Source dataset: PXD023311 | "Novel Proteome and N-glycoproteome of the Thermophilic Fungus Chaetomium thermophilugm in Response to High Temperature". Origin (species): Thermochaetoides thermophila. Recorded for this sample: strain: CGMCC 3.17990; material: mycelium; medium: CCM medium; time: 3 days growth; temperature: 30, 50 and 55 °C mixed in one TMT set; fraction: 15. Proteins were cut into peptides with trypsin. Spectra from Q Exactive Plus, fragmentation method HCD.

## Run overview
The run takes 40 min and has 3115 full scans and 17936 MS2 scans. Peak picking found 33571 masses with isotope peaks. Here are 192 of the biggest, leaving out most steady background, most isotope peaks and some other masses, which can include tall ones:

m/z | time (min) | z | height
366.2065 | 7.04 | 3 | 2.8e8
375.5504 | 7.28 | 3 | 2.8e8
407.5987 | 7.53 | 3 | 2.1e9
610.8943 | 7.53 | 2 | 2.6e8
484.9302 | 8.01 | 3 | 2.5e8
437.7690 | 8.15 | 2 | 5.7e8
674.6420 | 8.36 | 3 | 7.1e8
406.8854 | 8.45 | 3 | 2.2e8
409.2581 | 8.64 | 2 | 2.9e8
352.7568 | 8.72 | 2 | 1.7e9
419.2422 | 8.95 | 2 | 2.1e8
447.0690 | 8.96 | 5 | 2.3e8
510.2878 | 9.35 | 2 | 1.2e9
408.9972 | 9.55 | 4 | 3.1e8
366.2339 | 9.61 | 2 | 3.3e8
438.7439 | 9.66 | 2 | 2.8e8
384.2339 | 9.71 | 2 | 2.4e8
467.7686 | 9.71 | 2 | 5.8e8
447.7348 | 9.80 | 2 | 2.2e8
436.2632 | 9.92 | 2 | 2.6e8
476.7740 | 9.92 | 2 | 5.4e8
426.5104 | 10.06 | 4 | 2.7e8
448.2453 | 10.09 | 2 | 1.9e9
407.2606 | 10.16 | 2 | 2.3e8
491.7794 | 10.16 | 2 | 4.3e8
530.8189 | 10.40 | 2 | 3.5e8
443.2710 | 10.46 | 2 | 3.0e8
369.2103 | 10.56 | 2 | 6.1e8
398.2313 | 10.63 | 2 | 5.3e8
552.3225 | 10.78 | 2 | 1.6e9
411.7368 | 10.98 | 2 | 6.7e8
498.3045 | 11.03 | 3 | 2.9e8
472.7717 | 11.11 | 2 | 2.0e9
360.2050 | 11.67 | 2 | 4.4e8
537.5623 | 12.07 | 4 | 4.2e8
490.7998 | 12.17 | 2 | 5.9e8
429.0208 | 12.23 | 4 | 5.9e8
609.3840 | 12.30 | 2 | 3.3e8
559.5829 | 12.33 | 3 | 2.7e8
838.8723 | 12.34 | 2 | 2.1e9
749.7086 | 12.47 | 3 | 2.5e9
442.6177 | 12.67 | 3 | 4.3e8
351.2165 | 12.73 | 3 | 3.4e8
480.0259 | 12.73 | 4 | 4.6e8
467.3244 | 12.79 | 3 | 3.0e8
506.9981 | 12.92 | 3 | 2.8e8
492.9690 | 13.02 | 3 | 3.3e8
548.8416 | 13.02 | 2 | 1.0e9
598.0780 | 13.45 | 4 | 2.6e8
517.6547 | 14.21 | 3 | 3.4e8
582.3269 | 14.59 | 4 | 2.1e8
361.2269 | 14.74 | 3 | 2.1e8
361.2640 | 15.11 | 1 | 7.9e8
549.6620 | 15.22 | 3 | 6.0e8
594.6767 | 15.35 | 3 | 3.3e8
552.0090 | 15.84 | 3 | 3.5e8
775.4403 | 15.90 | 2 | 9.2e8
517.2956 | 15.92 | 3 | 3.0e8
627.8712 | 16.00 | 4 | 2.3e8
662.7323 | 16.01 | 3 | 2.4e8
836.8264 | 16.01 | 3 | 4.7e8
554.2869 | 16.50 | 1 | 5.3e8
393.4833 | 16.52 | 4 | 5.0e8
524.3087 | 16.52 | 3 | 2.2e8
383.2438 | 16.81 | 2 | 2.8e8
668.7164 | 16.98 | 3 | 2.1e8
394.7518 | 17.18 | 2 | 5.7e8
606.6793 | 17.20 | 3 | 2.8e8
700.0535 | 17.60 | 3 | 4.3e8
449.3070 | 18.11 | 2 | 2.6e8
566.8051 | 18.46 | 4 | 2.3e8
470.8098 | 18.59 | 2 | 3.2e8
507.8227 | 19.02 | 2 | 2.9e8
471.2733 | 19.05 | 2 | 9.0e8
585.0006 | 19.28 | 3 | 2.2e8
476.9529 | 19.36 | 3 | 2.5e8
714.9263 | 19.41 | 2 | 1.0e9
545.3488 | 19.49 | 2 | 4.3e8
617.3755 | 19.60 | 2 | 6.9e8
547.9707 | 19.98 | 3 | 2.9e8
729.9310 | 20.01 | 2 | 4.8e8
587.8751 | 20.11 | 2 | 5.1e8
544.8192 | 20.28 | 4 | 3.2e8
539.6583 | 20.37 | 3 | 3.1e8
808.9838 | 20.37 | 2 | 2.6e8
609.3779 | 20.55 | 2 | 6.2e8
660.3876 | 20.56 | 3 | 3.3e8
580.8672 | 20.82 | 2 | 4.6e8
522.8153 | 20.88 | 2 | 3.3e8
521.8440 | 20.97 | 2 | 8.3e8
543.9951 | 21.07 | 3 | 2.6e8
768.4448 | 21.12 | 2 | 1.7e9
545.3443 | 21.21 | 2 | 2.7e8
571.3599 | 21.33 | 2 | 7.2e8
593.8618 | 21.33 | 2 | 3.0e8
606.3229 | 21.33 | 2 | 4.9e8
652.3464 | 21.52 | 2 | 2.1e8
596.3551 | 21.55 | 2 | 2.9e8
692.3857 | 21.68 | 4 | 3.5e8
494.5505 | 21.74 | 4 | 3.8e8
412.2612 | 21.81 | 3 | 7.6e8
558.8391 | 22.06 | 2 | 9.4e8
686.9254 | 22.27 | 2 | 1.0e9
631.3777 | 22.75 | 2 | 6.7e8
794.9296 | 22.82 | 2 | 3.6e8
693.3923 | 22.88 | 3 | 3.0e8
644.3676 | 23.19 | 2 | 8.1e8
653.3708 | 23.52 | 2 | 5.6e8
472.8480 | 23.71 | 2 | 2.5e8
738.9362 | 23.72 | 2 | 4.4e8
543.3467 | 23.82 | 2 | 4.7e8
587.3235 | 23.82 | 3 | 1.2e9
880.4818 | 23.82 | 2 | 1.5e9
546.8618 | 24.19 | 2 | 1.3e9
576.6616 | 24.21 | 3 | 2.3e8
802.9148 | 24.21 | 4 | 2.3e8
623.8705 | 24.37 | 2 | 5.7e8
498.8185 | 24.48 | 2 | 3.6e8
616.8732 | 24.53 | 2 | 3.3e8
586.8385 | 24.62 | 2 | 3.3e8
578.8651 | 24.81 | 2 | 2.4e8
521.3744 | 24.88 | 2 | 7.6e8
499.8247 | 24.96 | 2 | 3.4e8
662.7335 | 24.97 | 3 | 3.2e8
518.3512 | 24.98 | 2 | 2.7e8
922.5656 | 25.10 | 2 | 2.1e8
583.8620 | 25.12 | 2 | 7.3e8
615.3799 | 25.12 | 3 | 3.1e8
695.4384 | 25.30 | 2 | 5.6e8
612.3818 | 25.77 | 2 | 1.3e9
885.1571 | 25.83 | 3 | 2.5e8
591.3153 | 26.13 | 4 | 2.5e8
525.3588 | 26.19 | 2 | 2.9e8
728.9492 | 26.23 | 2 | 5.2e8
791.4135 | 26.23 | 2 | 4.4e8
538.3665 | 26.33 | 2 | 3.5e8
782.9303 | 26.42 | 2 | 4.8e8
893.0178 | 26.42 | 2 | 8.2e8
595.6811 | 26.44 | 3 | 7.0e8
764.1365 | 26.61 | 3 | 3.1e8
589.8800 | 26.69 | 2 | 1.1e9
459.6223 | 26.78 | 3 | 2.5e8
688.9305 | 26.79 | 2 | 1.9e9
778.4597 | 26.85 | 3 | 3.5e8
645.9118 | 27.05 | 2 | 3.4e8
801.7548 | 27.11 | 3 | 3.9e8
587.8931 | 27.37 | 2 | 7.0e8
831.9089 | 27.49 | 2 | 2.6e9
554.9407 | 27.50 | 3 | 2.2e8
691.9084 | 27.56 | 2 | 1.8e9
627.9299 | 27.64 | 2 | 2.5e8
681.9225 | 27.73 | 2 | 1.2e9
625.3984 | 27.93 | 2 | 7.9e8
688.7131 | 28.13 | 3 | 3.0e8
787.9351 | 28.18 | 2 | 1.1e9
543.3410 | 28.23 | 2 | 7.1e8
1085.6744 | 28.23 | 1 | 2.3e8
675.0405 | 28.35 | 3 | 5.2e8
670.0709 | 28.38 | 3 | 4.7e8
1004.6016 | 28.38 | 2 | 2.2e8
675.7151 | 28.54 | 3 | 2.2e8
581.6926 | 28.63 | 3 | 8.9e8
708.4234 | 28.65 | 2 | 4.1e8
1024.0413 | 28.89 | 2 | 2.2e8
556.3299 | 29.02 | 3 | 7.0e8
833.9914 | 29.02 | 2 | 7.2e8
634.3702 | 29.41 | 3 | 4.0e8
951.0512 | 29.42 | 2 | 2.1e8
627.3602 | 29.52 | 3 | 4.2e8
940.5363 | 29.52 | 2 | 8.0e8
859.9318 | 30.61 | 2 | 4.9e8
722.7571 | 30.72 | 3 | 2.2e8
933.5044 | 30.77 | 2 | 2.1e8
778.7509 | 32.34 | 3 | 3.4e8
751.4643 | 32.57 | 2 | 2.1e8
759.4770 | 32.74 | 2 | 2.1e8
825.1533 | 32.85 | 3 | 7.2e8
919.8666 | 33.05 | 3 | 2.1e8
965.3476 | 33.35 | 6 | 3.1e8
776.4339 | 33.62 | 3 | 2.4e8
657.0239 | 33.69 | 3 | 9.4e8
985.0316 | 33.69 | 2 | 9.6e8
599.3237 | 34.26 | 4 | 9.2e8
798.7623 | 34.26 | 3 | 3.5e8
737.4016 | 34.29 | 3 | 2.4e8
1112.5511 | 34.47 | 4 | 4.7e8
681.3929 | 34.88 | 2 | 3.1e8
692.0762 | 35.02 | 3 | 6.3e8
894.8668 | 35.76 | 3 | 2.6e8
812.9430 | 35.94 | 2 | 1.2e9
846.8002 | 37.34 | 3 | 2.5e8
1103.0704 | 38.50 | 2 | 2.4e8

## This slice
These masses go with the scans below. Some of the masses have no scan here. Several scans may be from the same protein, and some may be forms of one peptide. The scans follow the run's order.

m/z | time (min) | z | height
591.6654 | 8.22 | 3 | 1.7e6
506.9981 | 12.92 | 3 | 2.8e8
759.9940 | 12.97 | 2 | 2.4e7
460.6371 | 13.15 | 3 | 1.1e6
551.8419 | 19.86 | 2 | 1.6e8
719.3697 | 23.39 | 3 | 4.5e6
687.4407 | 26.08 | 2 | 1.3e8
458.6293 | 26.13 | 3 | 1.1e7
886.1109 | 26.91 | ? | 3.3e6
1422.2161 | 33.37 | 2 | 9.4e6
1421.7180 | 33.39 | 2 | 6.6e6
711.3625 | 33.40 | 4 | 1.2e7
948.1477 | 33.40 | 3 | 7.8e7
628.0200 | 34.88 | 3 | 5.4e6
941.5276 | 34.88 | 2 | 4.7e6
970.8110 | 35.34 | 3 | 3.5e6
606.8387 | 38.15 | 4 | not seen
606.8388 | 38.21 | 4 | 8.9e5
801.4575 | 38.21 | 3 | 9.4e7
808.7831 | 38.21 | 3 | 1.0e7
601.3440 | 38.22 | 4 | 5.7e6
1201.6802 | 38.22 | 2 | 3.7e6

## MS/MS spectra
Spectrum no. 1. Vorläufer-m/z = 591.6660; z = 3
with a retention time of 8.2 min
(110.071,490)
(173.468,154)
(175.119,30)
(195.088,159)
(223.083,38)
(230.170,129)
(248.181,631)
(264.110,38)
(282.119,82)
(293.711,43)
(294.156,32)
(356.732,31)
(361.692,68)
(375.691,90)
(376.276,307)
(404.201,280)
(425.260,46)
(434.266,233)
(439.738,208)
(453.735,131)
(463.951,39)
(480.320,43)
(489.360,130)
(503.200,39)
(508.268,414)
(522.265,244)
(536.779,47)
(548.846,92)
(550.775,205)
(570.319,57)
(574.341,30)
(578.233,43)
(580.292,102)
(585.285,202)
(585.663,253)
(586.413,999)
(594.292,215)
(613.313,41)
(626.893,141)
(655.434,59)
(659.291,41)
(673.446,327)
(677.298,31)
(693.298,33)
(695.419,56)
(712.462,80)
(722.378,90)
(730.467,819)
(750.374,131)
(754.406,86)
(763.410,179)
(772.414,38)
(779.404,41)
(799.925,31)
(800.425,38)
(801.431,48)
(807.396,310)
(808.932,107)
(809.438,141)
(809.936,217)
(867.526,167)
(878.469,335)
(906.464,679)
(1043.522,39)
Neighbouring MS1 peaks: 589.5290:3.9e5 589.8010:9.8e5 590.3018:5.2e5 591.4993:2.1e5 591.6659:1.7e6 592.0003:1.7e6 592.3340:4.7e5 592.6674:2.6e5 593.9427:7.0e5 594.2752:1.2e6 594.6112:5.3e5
Matched peaks:
376.276 → y1 +K(+229.16)
489.360 → y2 +L
586.413 → y3 +P
293.711 → y3(2+)
673.446 → y4 +S
730.467 → y5 +G
867.526 → y6 +H
434.266 → y6(2+)
613.313 → b4
750.374 → b5 +H
375.691 → b5(2+)
807.396 → b6 +G
404.201 → b6(2+)
906.464 → b7 +V
453.735 → b7(2+)
1043.522 → b8 +H
522.265 → b8(2+)
550.775 → b9(2+) +G
594.292 → b10(2+) +S
655.434 → y4-H2O
712.462 → y5-H2O
356.732 → y5-H2O(2+)
425.260 → y6-H2O(2+)
508.268 → b3-H2O
585.285 → b10-H2O(2+)
722.378 → a5
779.404 → a6
878.469 → a7
585.663 → prec-H2O(3+)
195.088 → int HG
264.110 → int GSH-H2O
282.119 → int GSH
294.156 → int HGV
110.071 → H immonium
230.170 → whole tag
Sequences that fit:
1. (+229.16)-Q(-17.03)QGSHGVHGSPLK(+229.16): outside chance
2. (+229.16)-QQ(-17.03)GSHGVHGSPLK(+229.16): outside chance
The doubt is over which residue is modified.
Protein: Transketolase (CTHT_0066780, G0SGL7, Chaetomium thermophilum), if the peptide is right

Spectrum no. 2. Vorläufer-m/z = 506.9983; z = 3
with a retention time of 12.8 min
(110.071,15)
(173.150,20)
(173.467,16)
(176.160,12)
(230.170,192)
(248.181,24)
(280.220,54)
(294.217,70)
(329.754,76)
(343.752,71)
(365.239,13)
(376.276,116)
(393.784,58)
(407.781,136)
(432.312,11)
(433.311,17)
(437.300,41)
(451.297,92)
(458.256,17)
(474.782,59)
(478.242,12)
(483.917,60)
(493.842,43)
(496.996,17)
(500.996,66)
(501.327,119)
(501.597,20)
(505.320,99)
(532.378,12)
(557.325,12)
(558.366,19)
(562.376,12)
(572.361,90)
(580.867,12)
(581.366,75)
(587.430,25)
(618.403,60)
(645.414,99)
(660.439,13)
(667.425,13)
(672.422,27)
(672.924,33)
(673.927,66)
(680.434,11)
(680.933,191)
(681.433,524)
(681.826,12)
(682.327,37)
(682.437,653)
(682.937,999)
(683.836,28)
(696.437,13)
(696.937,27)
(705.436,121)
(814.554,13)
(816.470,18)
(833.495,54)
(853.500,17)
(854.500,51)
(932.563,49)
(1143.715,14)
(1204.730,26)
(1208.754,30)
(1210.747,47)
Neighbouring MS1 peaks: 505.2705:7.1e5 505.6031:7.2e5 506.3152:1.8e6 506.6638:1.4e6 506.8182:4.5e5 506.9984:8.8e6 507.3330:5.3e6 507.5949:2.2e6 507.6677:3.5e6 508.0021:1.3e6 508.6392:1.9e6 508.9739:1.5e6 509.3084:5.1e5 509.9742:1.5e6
Matched peaks:
376.276 → y1 +K(+229.16)
505.320 → y2 +E
618.403 → y3 +L
705.436 → y4 +S
833.495 → y5 +Q
932.563 → y6 +V
587.430 → b1 +(+229.16)-K(+229.16)
294.217 → b1(2+)
343.752 → b2(2+) +V
814.554 → b3 +Q
407.781 → b3(2+)
451.297 → b4(2+) +S
1143.715 → b6 +LE
572.361 → b6(2+)
816.470 → y5-NH3
500.996 → prec-H2O(3+)
501.327 → prec-NH3(3+)
230.170 → whole tag
Sequences that fit:
1. (+229.16)-K(+229.16)VQSLEK(+229.16): secure
Protein: 40S ribosomal protein S20-like protein (CTHT_0020000, G0S379, Chaetomium thermophilum)

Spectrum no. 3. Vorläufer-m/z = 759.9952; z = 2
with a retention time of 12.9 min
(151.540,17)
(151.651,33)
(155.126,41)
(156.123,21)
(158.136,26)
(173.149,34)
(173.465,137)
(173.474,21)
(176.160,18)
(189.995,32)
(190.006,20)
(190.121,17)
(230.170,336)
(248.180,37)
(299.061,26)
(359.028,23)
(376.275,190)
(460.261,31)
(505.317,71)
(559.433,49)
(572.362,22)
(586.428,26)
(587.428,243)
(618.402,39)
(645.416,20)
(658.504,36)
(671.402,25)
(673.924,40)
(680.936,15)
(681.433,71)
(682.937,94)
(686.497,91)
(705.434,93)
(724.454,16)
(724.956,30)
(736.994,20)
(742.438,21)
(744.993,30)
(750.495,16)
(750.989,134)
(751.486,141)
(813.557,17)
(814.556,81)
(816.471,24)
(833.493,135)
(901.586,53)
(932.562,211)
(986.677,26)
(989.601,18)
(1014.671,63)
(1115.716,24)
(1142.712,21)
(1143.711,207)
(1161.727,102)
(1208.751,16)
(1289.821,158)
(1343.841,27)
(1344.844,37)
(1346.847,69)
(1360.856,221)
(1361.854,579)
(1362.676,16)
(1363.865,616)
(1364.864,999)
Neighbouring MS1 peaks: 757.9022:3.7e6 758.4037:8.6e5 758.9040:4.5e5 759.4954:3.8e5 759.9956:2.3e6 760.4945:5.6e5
The same neutral mass as scan 2, in a different charge state and at about the same time. The peaks in common include that scan's b6, b6(2+), y1, y2, y3, y4, y5 and y6.
Matched peaks:
376.275 → y1 +K(+229.16)
505.317 → y2 +E
618.402 → y3 +L
705.434 → y4 +S
833.493 → y5 +Q
932.562 → y6 +V
587.428 → b1 +(+229.16)-K(+229.16)
686.497 → b2 +V
814.556 → b3 +Q
901.586 → b4 +S
1014.671 → b5 +L
1143.711 → b6 +E
572.362 → b6(2+)
816.471 → y5-NH3
559.433 → a1
658.504 → a2
986.677 → a5
1115.716 → a6
750.989 → prec-H2O(2+)
751.486 → prec-NH3(2+)
230.170 → whole tag
Sequences that fit:
1. (+229.16)-K(+229.16)VQSLEK(+229.16): secure
Protein: 40S ribosomal protein S20-like protein (CTHT_0020000, G0S379, Chaetomium thermophilum)

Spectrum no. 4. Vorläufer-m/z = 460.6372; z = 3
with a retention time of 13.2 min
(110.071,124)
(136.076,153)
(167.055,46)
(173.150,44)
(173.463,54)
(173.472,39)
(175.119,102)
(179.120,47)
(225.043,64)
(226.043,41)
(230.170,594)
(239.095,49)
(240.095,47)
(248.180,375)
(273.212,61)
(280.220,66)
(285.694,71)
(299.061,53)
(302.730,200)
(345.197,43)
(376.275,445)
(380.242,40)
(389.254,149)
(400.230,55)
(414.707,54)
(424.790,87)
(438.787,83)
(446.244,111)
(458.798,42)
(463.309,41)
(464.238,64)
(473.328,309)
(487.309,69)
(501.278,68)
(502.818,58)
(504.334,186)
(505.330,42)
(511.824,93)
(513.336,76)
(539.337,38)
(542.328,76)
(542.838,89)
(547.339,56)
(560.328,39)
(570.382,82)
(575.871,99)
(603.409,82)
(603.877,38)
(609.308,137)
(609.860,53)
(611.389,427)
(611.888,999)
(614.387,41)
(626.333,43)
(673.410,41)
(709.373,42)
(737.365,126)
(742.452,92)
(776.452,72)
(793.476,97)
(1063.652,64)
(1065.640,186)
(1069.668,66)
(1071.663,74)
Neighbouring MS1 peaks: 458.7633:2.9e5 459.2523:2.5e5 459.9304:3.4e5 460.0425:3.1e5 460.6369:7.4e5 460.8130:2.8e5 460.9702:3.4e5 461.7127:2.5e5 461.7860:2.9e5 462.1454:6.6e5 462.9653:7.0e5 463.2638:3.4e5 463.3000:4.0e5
Matched peaks: no assignments
Sequences that fit: none found

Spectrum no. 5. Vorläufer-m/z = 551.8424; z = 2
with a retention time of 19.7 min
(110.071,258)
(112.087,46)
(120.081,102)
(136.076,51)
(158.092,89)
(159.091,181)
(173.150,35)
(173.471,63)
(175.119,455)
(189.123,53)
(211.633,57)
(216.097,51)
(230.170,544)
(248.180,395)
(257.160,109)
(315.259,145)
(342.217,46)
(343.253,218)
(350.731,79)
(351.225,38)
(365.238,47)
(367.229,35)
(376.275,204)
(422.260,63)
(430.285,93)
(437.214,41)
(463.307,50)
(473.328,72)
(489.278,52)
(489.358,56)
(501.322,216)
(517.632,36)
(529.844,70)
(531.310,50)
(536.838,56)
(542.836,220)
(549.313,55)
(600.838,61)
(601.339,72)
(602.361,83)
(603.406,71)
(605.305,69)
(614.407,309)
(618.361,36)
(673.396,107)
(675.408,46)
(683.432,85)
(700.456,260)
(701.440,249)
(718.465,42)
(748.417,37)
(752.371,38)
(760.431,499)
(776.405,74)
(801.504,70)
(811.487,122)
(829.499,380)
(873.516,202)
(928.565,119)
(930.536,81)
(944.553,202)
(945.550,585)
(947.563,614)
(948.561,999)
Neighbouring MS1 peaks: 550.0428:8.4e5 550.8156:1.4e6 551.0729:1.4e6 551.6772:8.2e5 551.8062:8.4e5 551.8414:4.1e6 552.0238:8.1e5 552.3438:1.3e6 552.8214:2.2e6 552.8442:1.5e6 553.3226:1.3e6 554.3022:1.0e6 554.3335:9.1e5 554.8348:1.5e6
Matched peaks:
175.119 → y1 +R
489.278 → y4 +SQV
602.361 → y5 +L
673.396 → y6 +A
760.431 → y7 +S
343.253 → b1 +(+229.16)-L
430.285 → b2 +S
501.322 → b3 +A
614.407 → b4 +L
701.440 → b5 +S
829.499 → b6 +Q
928.565 → b7 +V
158.092 → y1-NH3
257.160 → y2-NH3
683.432 → b5-H2O
811.487 → b6-H2O
315.259 → a1
473.328 → a3
801.504 → a6
542.836 → prec-H2O(2+)
112.087 → R-NH3 immonium
230.170 → whole tag
Sequences that fit:
1. (+229.16)-LSALSQVR: secure
Protein: Transketolase (CTHT_0066780, G0SGL7, Chaetomium thermophilum)

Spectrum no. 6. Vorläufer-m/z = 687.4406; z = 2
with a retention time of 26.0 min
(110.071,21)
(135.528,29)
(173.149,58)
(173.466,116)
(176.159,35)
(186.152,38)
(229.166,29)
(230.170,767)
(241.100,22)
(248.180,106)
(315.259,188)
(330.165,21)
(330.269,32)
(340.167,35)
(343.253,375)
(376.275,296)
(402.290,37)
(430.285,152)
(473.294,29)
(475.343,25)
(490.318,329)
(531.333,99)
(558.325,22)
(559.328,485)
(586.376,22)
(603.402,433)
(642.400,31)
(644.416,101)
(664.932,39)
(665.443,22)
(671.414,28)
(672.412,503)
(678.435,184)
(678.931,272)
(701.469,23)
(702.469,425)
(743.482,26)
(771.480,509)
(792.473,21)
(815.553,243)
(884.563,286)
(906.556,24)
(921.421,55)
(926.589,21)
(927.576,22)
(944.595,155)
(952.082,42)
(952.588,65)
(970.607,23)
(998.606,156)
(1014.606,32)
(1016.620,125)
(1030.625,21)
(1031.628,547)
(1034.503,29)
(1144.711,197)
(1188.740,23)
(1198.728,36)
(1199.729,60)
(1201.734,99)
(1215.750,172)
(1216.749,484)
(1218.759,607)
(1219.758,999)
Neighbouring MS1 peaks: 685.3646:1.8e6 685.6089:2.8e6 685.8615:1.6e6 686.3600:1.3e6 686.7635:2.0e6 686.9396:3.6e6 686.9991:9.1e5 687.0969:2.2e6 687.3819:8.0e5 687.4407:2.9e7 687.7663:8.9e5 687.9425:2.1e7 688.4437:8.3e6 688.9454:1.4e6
Matched peaks:
376.275 → y1 +K(+229.16)
490.318 → y2 +N
603.402 → y3 +L
702.469 → y4 +V
815.553 → y5 +I
944.595 → y6 +E
1031.628 → y7 +S
343.253 → b1 +(+229.16)-L
430.285 → b2 +S
559.328 → b3 +E
672.412 → b4 +I
771.480 → b5 +V
884.563 → b6 +L
998.606 → b7 +N
473.294 → y2-NH3
586.376 → y3-NH3
926.589 → y6-H2O
927.576 → y6-NH3
1014.606 → y7-NH3
315.259 → a1
402.290 → a2
531.333 → a3
644.416 → a4
743.482 → a5
970.607 → a7
678.435 → prec-H2O(2+)
678.931 → prec-NH3(2+)
330.165 → int SEI
230.170 → whole tag
Sequences that fit:
1. (+229.16)-LSEIVLNK(+229.16): secure
Protein: Transketolase (CTHT_0066780, G0SGL7, Chaetomium thermophilum)

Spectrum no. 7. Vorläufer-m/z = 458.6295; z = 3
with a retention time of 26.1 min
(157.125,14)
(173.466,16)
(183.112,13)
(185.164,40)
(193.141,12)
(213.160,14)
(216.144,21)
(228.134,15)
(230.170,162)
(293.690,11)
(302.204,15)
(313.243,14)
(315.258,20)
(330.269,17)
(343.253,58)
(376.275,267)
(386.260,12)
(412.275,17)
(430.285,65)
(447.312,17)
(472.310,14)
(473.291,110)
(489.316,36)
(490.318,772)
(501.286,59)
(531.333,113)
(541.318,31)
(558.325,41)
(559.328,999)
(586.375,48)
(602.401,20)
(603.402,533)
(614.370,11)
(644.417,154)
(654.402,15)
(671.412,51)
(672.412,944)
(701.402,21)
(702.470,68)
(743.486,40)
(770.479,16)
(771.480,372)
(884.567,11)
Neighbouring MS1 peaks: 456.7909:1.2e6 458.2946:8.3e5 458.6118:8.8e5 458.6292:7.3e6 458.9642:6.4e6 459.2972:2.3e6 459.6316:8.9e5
Same neutral mass as scan 6, at another charge and at about the same time. Shared peaks include that scan's b3, b4, b5, b6, y1, y2, y3 and y4.
Matched peaks:
376.275 → y1 +K(+229.16)
490.318 → y2 +N
603.402 → y3 +L
302.204 → y3(2+)
702.470 → y4 +V
343.253 → b1 +(+229.16)-L
430.285 → b2 +S
559.328 → b3 +E
672.412 → b4 +I
771.480 → b5 +V
884.567 → b6 +L
472.310 → y2-H2O
473.291 → y2-NH3
586.375 → y3-NH3
293.690 → y3-NH3(2+)
412.275 → b2-H2O
541.318 → b3-H2O
654.402 → b4-H2O
315.258 → a1
531.333 → a3
644.417 → a4
743.486 → a5
185.164 → int IV-CO
213.160 → int IV
228.134 → int LN
230.170 → whole tag
Sequences that fit:
1. (+229.16)-LSEIVLNK(+229.16): secure
Protein: Transketolase (CTHT_0066780, G0SGL7, Chaetomium thermophilum)

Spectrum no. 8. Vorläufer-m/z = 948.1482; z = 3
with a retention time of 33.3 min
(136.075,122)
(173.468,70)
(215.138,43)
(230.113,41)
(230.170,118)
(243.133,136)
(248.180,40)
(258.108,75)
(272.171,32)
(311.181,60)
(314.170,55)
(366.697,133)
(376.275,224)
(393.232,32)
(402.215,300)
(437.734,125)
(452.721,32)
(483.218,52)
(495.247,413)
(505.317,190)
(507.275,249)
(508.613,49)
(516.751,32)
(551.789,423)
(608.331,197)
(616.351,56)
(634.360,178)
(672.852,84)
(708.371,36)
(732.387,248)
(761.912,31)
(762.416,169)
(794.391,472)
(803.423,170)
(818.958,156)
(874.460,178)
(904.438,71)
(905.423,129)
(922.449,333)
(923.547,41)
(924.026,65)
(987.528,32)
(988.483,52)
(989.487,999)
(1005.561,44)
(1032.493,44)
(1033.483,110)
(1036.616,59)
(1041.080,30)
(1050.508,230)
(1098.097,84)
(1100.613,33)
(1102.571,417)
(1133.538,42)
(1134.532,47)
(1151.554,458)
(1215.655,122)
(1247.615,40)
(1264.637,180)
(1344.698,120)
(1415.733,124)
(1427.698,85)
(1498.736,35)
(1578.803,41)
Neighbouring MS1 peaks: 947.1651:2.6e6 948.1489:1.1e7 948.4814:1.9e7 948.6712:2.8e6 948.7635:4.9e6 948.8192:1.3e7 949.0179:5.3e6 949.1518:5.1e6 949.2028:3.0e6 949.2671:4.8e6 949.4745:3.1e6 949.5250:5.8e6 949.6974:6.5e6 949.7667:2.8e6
Matched peaks:
376.275 → y1 +K(+229.16)
505.317 → y2 +E
634.360 → y3 +E
794.391 → y4 +C(+57.02)
922.449 → y5 +Q
1050.508 → y6 +Q
1151.554 → y7 +T
1264.637 → y8 +L
1427.698 → y9 +Y
1498.736 → y10 +A
393.232 → b1 +(+229.16)-Y
507.275 → b2 +N
732.387 → b4 +PQ
803.423 → b5 +A
874.460 → b6 +A
989.487 → b7 +D
1102.571 → b8 +I
1215.655 → b9 +L
1344.698 → b10 +E
1415.733 → b11 +A
1578.803 → b12 +Y
616.351 → y3-H2O
904.438 → y5-H2O
905.423 → y5-NH3
452.721 → y5-H2O(2+)
1032.493 → y6-H2O
1033.483 → y6-NH3
516.751 → y6-H2O(2+)
1133.538 → y7-H2O
1134.532 → y7-NH3
1247.615 → y8-NH3
215.138 → int LT
230.113 → int TQ
243.133 → int LE
258.108 → int AAD
314.170 → int LEA
483.218 → int PQAAD
136.075 → Y immonium
230.170 → whole tag
Sequences that fit:
1. (+229.16)-YNPQAADILEAYLTQQC(+57.02)EEK(+229.16): secure
Protein: Eukaryotic translation initiation factor 3 subunit K (CTHT_0019100, G0S2Z7, Chaetomium thermophilum)

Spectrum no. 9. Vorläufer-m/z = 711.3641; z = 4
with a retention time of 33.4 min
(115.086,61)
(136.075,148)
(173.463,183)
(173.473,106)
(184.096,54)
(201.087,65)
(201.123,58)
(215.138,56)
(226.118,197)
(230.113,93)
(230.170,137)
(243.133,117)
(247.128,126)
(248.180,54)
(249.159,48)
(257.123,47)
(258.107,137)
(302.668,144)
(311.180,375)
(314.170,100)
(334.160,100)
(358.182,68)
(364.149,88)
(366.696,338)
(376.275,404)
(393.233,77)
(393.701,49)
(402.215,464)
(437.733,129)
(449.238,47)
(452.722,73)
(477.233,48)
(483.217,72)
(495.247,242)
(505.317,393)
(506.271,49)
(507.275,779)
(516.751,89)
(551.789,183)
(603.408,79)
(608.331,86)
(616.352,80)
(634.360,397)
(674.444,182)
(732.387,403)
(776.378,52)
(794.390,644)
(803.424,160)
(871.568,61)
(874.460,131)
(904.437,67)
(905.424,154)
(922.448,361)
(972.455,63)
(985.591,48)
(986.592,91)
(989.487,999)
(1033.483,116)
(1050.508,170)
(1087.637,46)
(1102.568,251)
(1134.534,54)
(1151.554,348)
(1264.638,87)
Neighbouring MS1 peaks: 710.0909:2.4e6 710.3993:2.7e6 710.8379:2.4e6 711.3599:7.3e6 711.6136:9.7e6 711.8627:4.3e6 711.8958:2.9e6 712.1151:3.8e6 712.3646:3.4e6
The same neutral mass as scan 8, in a different charge state and at about the same time. The peaks in common include that scan's y1, y2, y3, y4, y5, y6, y7 and y8.
Matched peaks:
376.275 → y1 +K(+229.16)
505.317 → y2 +E
634.360 → y3 +E
794.390 → y4 +C(+57.02)
922.448 → y5 +Q
1050.508 → y6 +Q
1151.554 → y7 +T
1264.638 → y8 +L
393.233 → b1 +(+229.16)-Y
507.275 → b2 +N
732.387 → b4 +PQ
803.424 → b5 +A
874.460 → b6 +A
989.487 → b7 +D
1102.568 → b8 +I
616.352 → y3-H2O
776.378 → y4-H2O
904.437 → y5-H2O
905.424 → y5-NH3
452.722 → y5-H2O(2+)
1033.483 → y6-NH3
516.751 → y6-H2O(2+)
1134.534 → y7-NH3
972.455 → b7-NH3
201.087 → int EA
215.138 → int LT
226.118 → int PQ
230.113 → int TQ
243.133 → int LE
257.123 → int QQ
258.107 → int AAD
314.170 → int LEA
364.149 → int EAY
449.238 → int AYLT
477.233 → int LEAY
483.217 → int PQAAD
136.075 → Y immonium
230.170 → whole tag
Sequences that fit:
1. (+229.16)-YNPQAADILEAYLTQQC(+57.02)EEK(+229.16): secure
Protein: Eukaryotic translation initiation factor 3 subunit K (CTHT_0019100, G0S2Z7, Chaetomium thermophilum)

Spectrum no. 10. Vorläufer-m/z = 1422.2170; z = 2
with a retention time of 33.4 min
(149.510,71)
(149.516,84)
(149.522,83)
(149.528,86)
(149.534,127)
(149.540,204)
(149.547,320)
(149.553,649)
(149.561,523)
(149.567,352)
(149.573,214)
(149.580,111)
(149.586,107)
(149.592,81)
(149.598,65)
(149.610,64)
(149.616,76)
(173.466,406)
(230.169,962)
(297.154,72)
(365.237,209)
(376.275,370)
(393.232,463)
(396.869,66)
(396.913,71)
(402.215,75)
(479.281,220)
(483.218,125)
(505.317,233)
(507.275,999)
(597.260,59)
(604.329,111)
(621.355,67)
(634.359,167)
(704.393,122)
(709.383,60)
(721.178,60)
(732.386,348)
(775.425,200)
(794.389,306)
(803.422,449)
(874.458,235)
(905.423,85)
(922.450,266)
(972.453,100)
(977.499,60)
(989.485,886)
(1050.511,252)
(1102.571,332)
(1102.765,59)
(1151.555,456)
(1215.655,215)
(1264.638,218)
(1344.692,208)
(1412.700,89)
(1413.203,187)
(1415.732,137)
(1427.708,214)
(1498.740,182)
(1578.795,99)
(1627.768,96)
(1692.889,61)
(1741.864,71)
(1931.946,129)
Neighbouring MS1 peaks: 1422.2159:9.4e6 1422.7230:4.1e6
Matched peaks:
376.275 → y1 +K(+229.16)
505.317 → y2 +E
634.359 → y3 +E
794.389 → y4 +C(+57.02)
922.450 → y5 +Q
1050.511 → y6 +Q
1151.555 → y7 +T
1264.638 → y8 +L
1427.708 → y9 +Y
1498.740 → y10 +A
1627.768 → y11 +E
393.232 → b1 +(+229.16)-Y
507.275 → b2 +N
604.329 → b3 +P
732.386 → b4 +Q
803.422 → b5 +A
874.458 → b6 +A
989.485 → b7 +D
1102.571 → b8 +I
1215.655 → b9 +L
1344.692 → b10 +E
1415.732 → b11 +A
1578.795 → b12 +Y
905.423 → y5-NH3
972.453 → b7-NH3
365.237 → a1
479.281 → a2
704.393 → a4
775.425 → a5
1412.700 → prec-H2O(2+)
1413.203 → prec-NH3(2+)
297.154 → int PQA
483.218 → int PQAAD
230.169 → whole tag
Sequences that fit:
1. (+229.16)-YNPQAADILEAYLTQQC(+57.02)EEK(+229.16) selected as M+1: secure
Protein: Eukaryotic translation initiation factor 3 subunit K (CTHT_0019100, G0S2Z7, Chaetomium thermophilum)

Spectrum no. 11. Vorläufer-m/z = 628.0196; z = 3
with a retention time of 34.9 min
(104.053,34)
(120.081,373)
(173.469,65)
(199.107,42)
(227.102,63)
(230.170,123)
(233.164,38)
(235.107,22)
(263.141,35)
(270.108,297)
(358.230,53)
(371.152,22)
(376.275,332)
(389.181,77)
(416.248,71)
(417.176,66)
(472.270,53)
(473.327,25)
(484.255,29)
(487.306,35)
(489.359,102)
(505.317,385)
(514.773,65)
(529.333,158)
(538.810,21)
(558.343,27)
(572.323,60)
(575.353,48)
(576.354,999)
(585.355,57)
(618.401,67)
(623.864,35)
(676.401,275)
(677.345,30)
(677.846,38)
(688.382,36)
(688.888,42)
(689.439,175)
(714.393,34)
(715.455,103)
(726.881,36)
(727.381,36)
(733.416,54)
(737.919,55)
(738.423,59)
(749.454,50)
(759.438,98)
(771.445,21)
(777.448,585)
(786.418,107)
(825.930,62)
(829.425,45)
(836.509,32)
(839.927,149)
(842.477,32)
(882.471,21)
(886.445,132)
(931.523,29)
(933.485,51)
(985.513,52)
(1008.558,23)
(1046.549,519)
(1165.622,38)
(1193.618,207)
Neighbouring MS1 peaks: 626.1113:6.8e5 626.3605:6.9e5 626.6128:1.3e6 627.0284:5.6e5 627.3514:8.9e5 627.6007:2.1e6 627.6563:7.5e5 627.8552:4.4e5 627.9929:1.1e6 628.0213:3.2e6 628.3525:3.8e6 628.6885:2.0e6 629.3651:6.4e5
Matched peaks:
376.275 → y1 +K(+229.16)
505.317 → y2 +E
576.354 → y3 +A
689.439 → y4 +I
836.509 → y5 +F
1008.558 → y7 +GD
416.248 → b1 +(+229.16)-W
529.333 → b2 +L
676.401 → b3 +F
777.448 → b4 +T
931.523 → b6 +PG
1046.549 → b7 +D
1193.618 → b8 +F
487.306 → y2-H2O
558.343 → y3-H2O
759.438 → b4-H2O
749.454 → a4
1165.622 → a8
199.107 → int TP
270.108 → int PGD
371.152 → int TPGD
417.176 → int PGDF
120.081 → F immonium
230.170 → whole tag
Sequences that fit:
1. (+229.16)-WLFTPGDFIAEK(+229.16): secure
Protein: SPRY domain-containing protein (CTHT_0073680, G0SHX2, Chaetomium thermophilum)

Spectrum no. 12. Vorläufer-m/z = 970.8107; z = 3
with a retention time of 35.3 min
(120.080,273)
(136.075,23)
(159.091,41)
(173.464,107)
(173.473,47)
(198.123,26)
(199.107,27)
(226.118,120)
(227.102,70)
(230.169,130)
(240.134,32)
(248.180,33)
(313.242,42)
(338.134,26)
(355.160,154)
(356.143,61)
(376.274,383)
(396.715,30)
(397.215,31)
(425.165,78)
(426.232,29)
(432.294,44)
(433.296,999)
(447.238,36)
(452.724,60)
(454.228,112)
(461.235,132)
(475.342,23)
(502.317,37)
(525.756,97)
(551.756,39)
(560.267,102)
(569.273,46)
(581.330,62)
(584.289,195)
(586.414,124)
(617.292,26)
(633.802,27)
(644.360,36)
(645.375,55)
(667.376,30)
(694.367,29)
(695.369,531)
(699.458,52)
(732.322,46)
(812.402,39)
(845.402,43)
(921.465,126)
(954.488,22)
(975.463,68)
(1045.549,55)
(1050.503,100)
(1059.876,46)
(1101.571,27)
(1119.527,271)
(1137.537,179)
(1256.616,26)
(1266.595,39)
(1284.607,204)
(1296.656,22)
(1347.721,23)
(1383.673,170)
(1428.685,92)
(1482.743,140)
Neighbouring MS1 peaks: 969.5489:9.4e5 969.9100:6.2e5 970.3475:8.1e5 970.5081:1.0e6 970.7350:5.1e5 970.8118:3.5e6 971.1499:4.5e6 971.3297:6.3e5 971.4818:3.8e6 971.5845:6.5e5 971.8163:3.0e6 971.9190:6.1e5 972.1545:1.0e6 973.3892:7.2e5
Matched peaks:
376.274 → y1 +K(+229.16)
433.296 → y2 +G
584.289 → y3 +C(+47.98)
812.402 → y5 +DL
975.463 → y6 +Y
1428.685 → y10
845.402 → y20(3+)
581.330 → b3 +(+229.16)-FGF
695.369 → b4 +N
921.465 → b6 +PE
1050.503 → b7 +E
1137.537 → b8 +S
1284.607 → b9 +F
1383.673 → b10 +V
1482.743 → b11 +V
1119.527 → b8-H2O
1266.595 → b9-H2O
667.376 → a4
1256.616 → a9
198.123 → int PQ-CO
199.107 → int PE-CO
226.118 → int PQ
227.102 → int PE
338.134 → int PEE-H2O
355.160 → int PQE
356.143 → int PEE
454.228 → int VPQE
617.292 → int PQEVY
732.322 → int PQEVYD
120.080 → F immonium
136.075 → Y immonium
230.169 → whole tag
Sequences that fit:
1. (+229.16)-FGFNPEESFVVPQEVYDLC(+47.98)GK(+229.16): probable
Protein: Transketolase (CTHT_0066780, G0SGL7, Chaetomium thermophilum)

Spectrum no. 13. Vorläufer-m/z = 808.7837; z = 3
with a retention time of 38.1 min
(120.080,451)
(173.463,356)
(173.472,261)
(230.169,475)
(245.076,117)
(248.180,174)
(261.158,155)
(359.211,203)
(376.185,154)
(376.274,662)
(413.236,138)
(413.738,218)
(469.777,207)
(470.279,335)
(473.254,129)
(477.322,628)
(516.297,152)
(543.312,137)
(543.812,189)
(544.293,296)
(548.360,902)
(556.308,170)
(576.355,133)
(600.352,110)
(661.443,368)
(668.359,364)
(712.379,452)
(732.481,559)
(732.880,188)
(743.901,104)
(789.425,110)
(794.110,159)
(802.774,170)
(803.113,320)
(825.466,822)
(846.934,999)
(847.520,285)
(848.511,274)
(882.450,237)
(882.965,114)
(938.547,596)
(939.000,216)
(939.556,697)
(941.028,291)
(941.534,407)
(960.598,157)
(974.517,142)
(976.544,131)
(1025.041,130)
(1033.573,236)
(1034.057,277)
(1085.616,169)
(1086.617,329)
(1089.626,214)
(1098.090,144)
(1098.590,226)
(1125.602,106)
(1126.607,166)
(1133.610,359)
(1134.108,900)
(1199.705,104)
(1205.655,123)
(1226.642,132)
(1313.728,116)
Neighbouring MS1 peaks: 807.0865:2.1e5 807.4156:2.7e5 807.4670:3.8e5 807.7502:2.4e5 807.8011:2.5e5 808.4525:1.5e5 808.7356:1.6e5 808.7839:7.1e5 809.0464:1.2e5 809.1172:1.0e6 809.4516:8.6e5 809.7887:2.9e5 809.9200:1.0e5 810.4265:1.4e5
Matched peaks:
376.274 → y1 +K(+229.16)
477.322 → y2 +T
548.360 → y3 +A
661.443 → y4 +I
732.481 → y5 +A
960.598 → y7 +ID
556.308 → y8(2+) +E(+21.98)
1226.642 → y9 +D
743.901 → y11(2+) +FI
941.028 → y15(2+)
976.544 → y16(2+) +A
1033.573 → y17(2+) +N
359.211 → b1 +(+229.16)-E
473.254 → b2 +N
544.293 → b3 +A
712.379 → b5 +PA
825.466 → b6 +I
938.547 → b7 +I
1085.616 → b8 +F
1313.728 → b10 +ID
516.297 → a3
802.774 → prec-H2O(3+)
803.113 → prec-NH3(3+)
261.158 → int IF
376.185 → int FID
413.236 → int IDAI
120.080 → F immonium
230.169 → whole tag
939.556 → b7 isotope
941.534 → y15(2+) isotope
Sequences that fit:
1. (+229.16)-ENAPAIIFIDEIDAIATK(+229.16) with a sodium ion in place of a proton (+21.982 Da); the site is not settled: probable
Protein: 26S proteasome regulatory subunit 6B homolog (CTHT_0016320, G0S283, Chaetomium thermophilum)

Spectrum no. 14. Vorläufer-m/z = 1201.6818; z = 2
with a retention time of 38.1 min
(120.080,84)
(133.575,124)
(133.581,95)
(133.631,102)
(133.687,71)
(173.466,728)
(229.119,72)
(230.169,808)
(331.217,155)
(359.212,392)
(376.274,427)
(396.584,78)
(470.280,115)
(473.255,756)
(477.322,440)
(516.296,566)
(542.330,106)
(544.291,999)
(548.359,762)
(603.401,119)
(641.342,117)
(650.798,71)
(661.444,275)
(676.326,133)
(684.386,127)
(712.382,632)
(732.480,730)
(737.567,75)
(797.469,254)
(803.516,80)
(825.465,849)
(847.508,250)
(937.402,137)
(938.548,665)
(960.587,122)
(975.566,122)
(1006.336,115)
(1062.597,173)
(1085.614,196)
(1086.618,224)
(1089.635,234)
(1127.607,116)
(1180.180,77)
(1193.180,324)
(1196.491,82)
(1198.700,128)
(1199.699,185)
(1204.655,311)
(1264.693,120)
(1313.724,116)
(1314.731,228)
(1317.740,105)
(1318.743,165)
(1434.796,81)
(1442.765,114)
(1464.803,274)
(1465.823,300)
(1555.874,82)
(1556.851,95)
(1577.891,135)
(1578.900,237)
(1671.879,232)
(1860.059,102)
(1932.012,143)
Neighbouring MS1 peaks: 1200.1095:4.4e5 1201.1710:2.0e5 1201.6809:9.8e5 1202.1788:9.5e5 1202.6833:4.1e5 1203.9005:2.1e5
Compared with scan 13, the neutral mass is about 21.98 Da lighter. The peaks in common include that scan's b8, b10, y1, y2, y3, y4, y5 and y7. Moved by the same mass: that scan's y9 to 1204.655.
Matched peaks:
376.274 → y1 +K(+229.16)
477.322 → y2 +T
548.359 → y3 +A
661.444 → y4 +I
732.480 → y5 +A
847.508 → y6 +D
960.587 → y7 +I
1089.635 → y8 +E
1204.655 → y9 +D
1317.740 → y10 +I
1464.803 → y11 +F
1577.891 → y12 +I
359.212 → b1 +(+229.16)-E
473.255 → b2 +N
544.291 → b3 +A
641.342 → b4 +P
712.382 → b5 +A
825.465 → b6 +I
938.548 → b7 +I
1085.614 → b8 +F
1198.700 → b9 +I
1313.724 → b10 +D
1442.765 → b11 +E
331.217 → a1
516.296 → a3
684.386 → a5
797.469 → a6
229.119 → int ID
542.330 → int PAIIF
120.080 → F immonium
230.169 → whole tag
1086.618 → b8 isotope
1199.699 → b9 isotope
1318.743 → y10 isotope
1578.900 → y12 isotope
Sequences that fit:
1. (+229.16)-ENAPAIIFIDEIDAIATK(+229.16): secure
Protein: 26S proteasome regulatory subunit 6B homolog (CTHT_0016320, G0S283, Chaetomium thermophilum)

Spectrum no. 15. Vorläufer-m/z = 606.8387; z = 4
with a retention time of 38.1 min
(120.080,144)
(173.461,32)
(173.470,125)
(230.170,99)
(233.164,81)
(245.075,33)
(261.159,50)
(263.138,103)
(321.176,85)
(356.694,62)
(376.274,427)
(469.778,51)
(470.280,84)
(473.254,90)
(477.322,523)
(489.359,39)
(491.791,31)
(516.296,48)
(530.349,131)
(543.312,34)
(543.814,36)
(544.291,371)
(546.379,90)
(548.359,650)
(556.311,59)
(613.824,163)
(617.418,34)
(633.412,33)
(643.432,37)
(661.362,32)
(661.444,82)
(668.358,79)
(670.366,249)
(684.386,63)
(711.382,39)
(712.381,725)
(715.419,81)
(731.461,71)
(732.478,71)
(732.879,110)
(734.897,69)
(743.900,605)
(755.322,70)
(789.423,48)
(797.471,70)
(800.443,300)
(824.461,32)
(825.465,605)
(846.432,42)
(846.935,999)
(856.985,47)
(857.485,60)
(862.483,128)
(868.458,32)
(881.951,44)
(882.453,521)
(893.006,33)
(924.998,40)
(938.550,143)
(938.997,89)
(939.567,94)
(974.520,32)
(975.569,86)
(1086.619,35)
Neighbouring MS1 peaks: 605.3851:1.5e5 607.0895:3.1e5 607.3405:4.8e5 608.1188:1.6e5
Same neutral mass as scan 13, at another charge and at about the same time. Recurring here: scan 13's b7, y1, y2, y3, y4, y5, y8(2+) and y11(2+).
Matched peaks:
376.274 → y1 +K(+229.16)
477.322 → y2 +T
548.359 → y3 +A
661.444 → y4 +I
732.478 → y5 +A
556.311 → y8(2+) +E(+21.98)ID
613.824 → y9(2+) +D
670.366 → y10(2+) +I
743.900 → y11(2+) +F
800.443 → y12(2+) +I
856.985 → y13(2+) +I
473.254 → b2 +(+229.16)-EN
544.291 → b3 +A
712.381 → b5 +PA
825.465 → b6 +I
938.550 → b7 +I
530.349 → y3-H2O
643.432 → y4-H2O
661.362 → y10-H2O(2+)
734.897 → y11-H2O(2+)
516.296 → a3
684.386 → a5
797.471 → a6
233.164 → int IF-CO
261.159 → int IF
120.080 → F immonium
230.170 → whole tag
857.485 → y13(2+) isotope
Sequences that fit:
1. (+229.16)-ENAPAIIFIDEIDAIATK(+229.16) and a sodium ion in place of a proton (+21.982 Da), position not fixed by the fragments: probable
Protein: 26S proteasome regulatory subunit 6B homolog (CTHT_0016320, G0S283, Chaetomium thermophilum)

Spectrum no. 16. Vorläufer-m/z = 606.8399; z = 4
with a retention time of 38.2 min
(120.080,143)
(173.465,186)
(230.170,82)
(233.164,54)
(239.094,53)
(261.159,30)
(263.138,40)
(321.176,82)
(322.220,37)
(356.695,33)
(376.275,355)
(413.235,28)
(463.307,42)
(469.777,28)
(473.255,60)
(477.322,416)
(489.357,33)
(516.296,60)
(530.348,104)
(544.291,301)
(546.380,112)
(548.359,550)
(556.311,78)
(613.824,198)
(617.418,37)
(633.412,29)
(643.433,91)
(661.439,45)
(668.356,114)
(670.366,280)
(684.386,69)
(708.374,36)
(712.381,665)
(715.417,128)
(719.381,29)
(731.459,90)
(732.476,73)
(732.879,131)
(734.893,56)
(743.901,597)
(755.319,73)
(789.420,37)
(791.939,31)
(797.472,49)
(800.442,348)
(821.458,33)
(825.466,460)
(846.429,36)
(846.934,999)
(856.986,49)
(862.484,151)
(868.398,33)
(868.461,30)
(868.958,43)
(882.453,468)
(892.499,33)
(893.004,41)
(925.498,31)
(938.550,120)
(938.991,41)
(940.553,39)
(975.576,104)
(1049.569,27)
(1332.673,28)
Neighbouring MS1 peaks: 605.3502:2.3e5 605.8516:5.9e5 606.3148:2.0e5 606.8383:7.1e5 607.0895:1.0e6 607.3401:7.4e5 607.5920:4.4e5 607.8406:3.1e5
Same neutral mass as scan 13, at another charge and at about the same time. A modification may sit on another residue here, which would move the fragments between the two sites. Shared peaks include scan 13's b6, b7, y1, y2, y3, y4, y5 and y11(2+).
Matched peaks:
376.275 → y1 +K(+229.16)
477.322 → y2 +T
548.359 → y3 +A
661.439 → y4 +I
732.476 → y5 +A
613.824 → y9(2+)
670.366 → y10(2+) +I
743.901 → y11(2+) +F
800.442 → y12(2+) +I
856.986 → y13(2+) +I
892.499 → y14(2+) +A
473.255 → b2 +(+229.16)-EN
544.291 → b3 +A
712.381 → b5 +PA
825.466 → b6 +I
938.550 → b7 +I
530.348 → y3-H2O
643.433 → y4-H2O
322.220 → y4-H2O(2+)
734.893 → y11-H2O(2+)
516.296 → a3
684.386 → a5
797.472 → a6
233.164 → int IF-CO
261.159 → int IF
413.235 → int IDAI
120.080 → F immonium
230.170 → whole tag
893.004 → y14(2+) isotope
Sequences that fit:
1. (+229.16)-ENAPAIIFIDEIDAIATK(+229.16) with a sodium ion in place of a proton (+21.982 Da) (unlocalised): probable
Protein: 26S proteasome regulatory subunit 6B homolog (CTHT_0016320, G0S283, Chaetomium thermophilum)

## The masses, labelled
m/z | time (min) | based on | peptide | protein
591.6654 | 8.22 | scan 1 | (+229.16)-Q(-17.03)QGSHGVHGSPLK(+229.16) (only a guess) | Transketolase (G0SGL7), if the peptide is right
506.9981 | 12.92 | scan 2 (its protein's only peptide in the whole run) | (+229.16)-K(+229.16)VQSLEK(+229.16) | 40S ribosomal protein S20-like protein (G0S379) (rests on one peptide)
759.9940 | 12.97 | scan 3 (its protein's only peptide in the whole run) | (+229.16)-K(+229.16)VQSLEK(+229.16) | 40S ribosomal protein S20-like protein (G0S379) (rests on one peptide)
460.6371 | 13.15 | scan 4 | no label | -
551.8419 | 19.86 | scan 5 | (+229.16)-LSALSQVR | Transketolase (G0SGL7)
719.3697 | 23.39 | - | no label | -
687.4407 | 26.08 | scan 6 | (+229.16)-LSEIVLNK(+229.16) | Transketolase (G0SGL7)
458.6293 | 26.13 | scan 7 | (+229.16)-LSEIVLNK(+229.16) | Transketolase (G0SGL7)
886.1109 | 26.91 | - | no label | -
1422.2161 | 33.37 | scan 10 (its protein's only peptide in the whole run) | (+229.16)-YNPQAADILEAYLTQQC(+57.02)EEK(+229.16) selected as M+1 | Eukaryotic translation initiation factor 3 subunit K (G0S2Z7) (rests on one peptide)
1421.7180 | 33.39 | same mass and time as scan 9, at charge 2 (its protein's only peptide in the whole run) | (+229.16)-YNPQAADILEAYLTQQC(+57.02)EEK(+229.16) | Eukaryotic translation initiation factor 3 subunit K (G0S2Z7) (rests on one peptide)
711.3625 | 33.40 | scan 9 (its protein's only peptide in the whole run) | (+229.16)-YNPQAADILEAYLTQQC(+57.02)EEK(+229.16) | Eukaryotic translation initiation factor 3 subunit K (G0S2Z7) (rests on one peptide)
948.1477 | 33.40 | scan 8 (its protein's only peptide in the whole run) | (+229.16)-YNPQAADILEAYLTQQC(+57.02)EEK(+229.16) | Eukaryotic translation initiation factor 3 subunit K (G0S2Z7) (rests on one peptide)
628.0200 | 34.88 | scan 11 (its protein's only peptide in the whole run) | (+229.16)-WLFTPGDFIAEK(+229.16) | SPRY domain-containing protein (G0SHX2) (rests on one peptide)
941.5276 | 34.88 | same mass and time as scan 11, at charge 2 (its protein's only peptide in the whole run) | (+229.16)-WLFTPGDFIAEK(+229.16) | SPRY domain-containing protein (G0SHX2) (rests on one peptide)
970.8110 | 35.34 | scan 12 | (+229.16)-FGFNPEESFVVPQEVYDLC(+47.98)GK(+229.16) | Transketolase (G0SGL7)
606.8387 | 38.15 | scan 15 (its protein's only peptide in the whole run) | (+229.16)-ENAPAIIFIDEIDAIATK(+229.16) with a sodium ion in place of a proton (+21.982 Da); the site is not settled | 26S proteasome regulatory subunit 6B homolog (G0S283) (rests on one peptide)
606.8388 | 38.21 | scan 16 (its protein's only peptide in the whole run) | (+229.16)-ENAPAIIFIDEIDAIATK(+229.16) with a sodium ion in place of a proton (+21.982 Da); the site is not settled | 26S proteasome regulatory subunit 6B homolog (G0S283) (rests on one peptide)
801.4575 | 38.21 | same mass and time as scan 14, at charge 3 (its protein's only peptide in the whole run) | (+229.16)-ENAPAIIFIDEIDAIATK(+229.16) | 26S proteasome regulatory subunit 6B homolog (G0S283) (rests on one peptide)
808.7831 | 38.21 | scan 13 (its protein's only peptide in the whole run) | (+229.16)-ENAPAIIFIDEIDAIATK(+229.16) with a sodium ion in place of a proton (+21.982 Da); the site is not settled | 26S proteasome regulatory subunit 6B homolog (G0S283) (rests on one peptide)
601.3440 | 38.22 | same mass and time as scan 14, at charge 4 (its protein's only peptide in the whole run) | (+229.16)-ENAPAIIFIDEIDAIATK(+229.16) | 26S proteasome regulatory subunit 6B homolog (G0S283) (rests on one peptide)
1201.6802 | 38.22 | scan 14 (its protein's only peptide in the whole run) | (+229.16)-ENAPAIIFIDEIDAIATK(+229.16) | 26S proteasome regulatory subunit 6B homolog (G0S283) (rests on one peptide)

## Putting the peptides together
- Scans 5, 6, 7 and 12: 3 peptides of Transketolase (CTHT_0066780, G0SGL7, Chaetomium thermophilum). These scans cover residues 280-300, 361-368 and 454-461 of its 686 residues. Scan 1 may belong here too.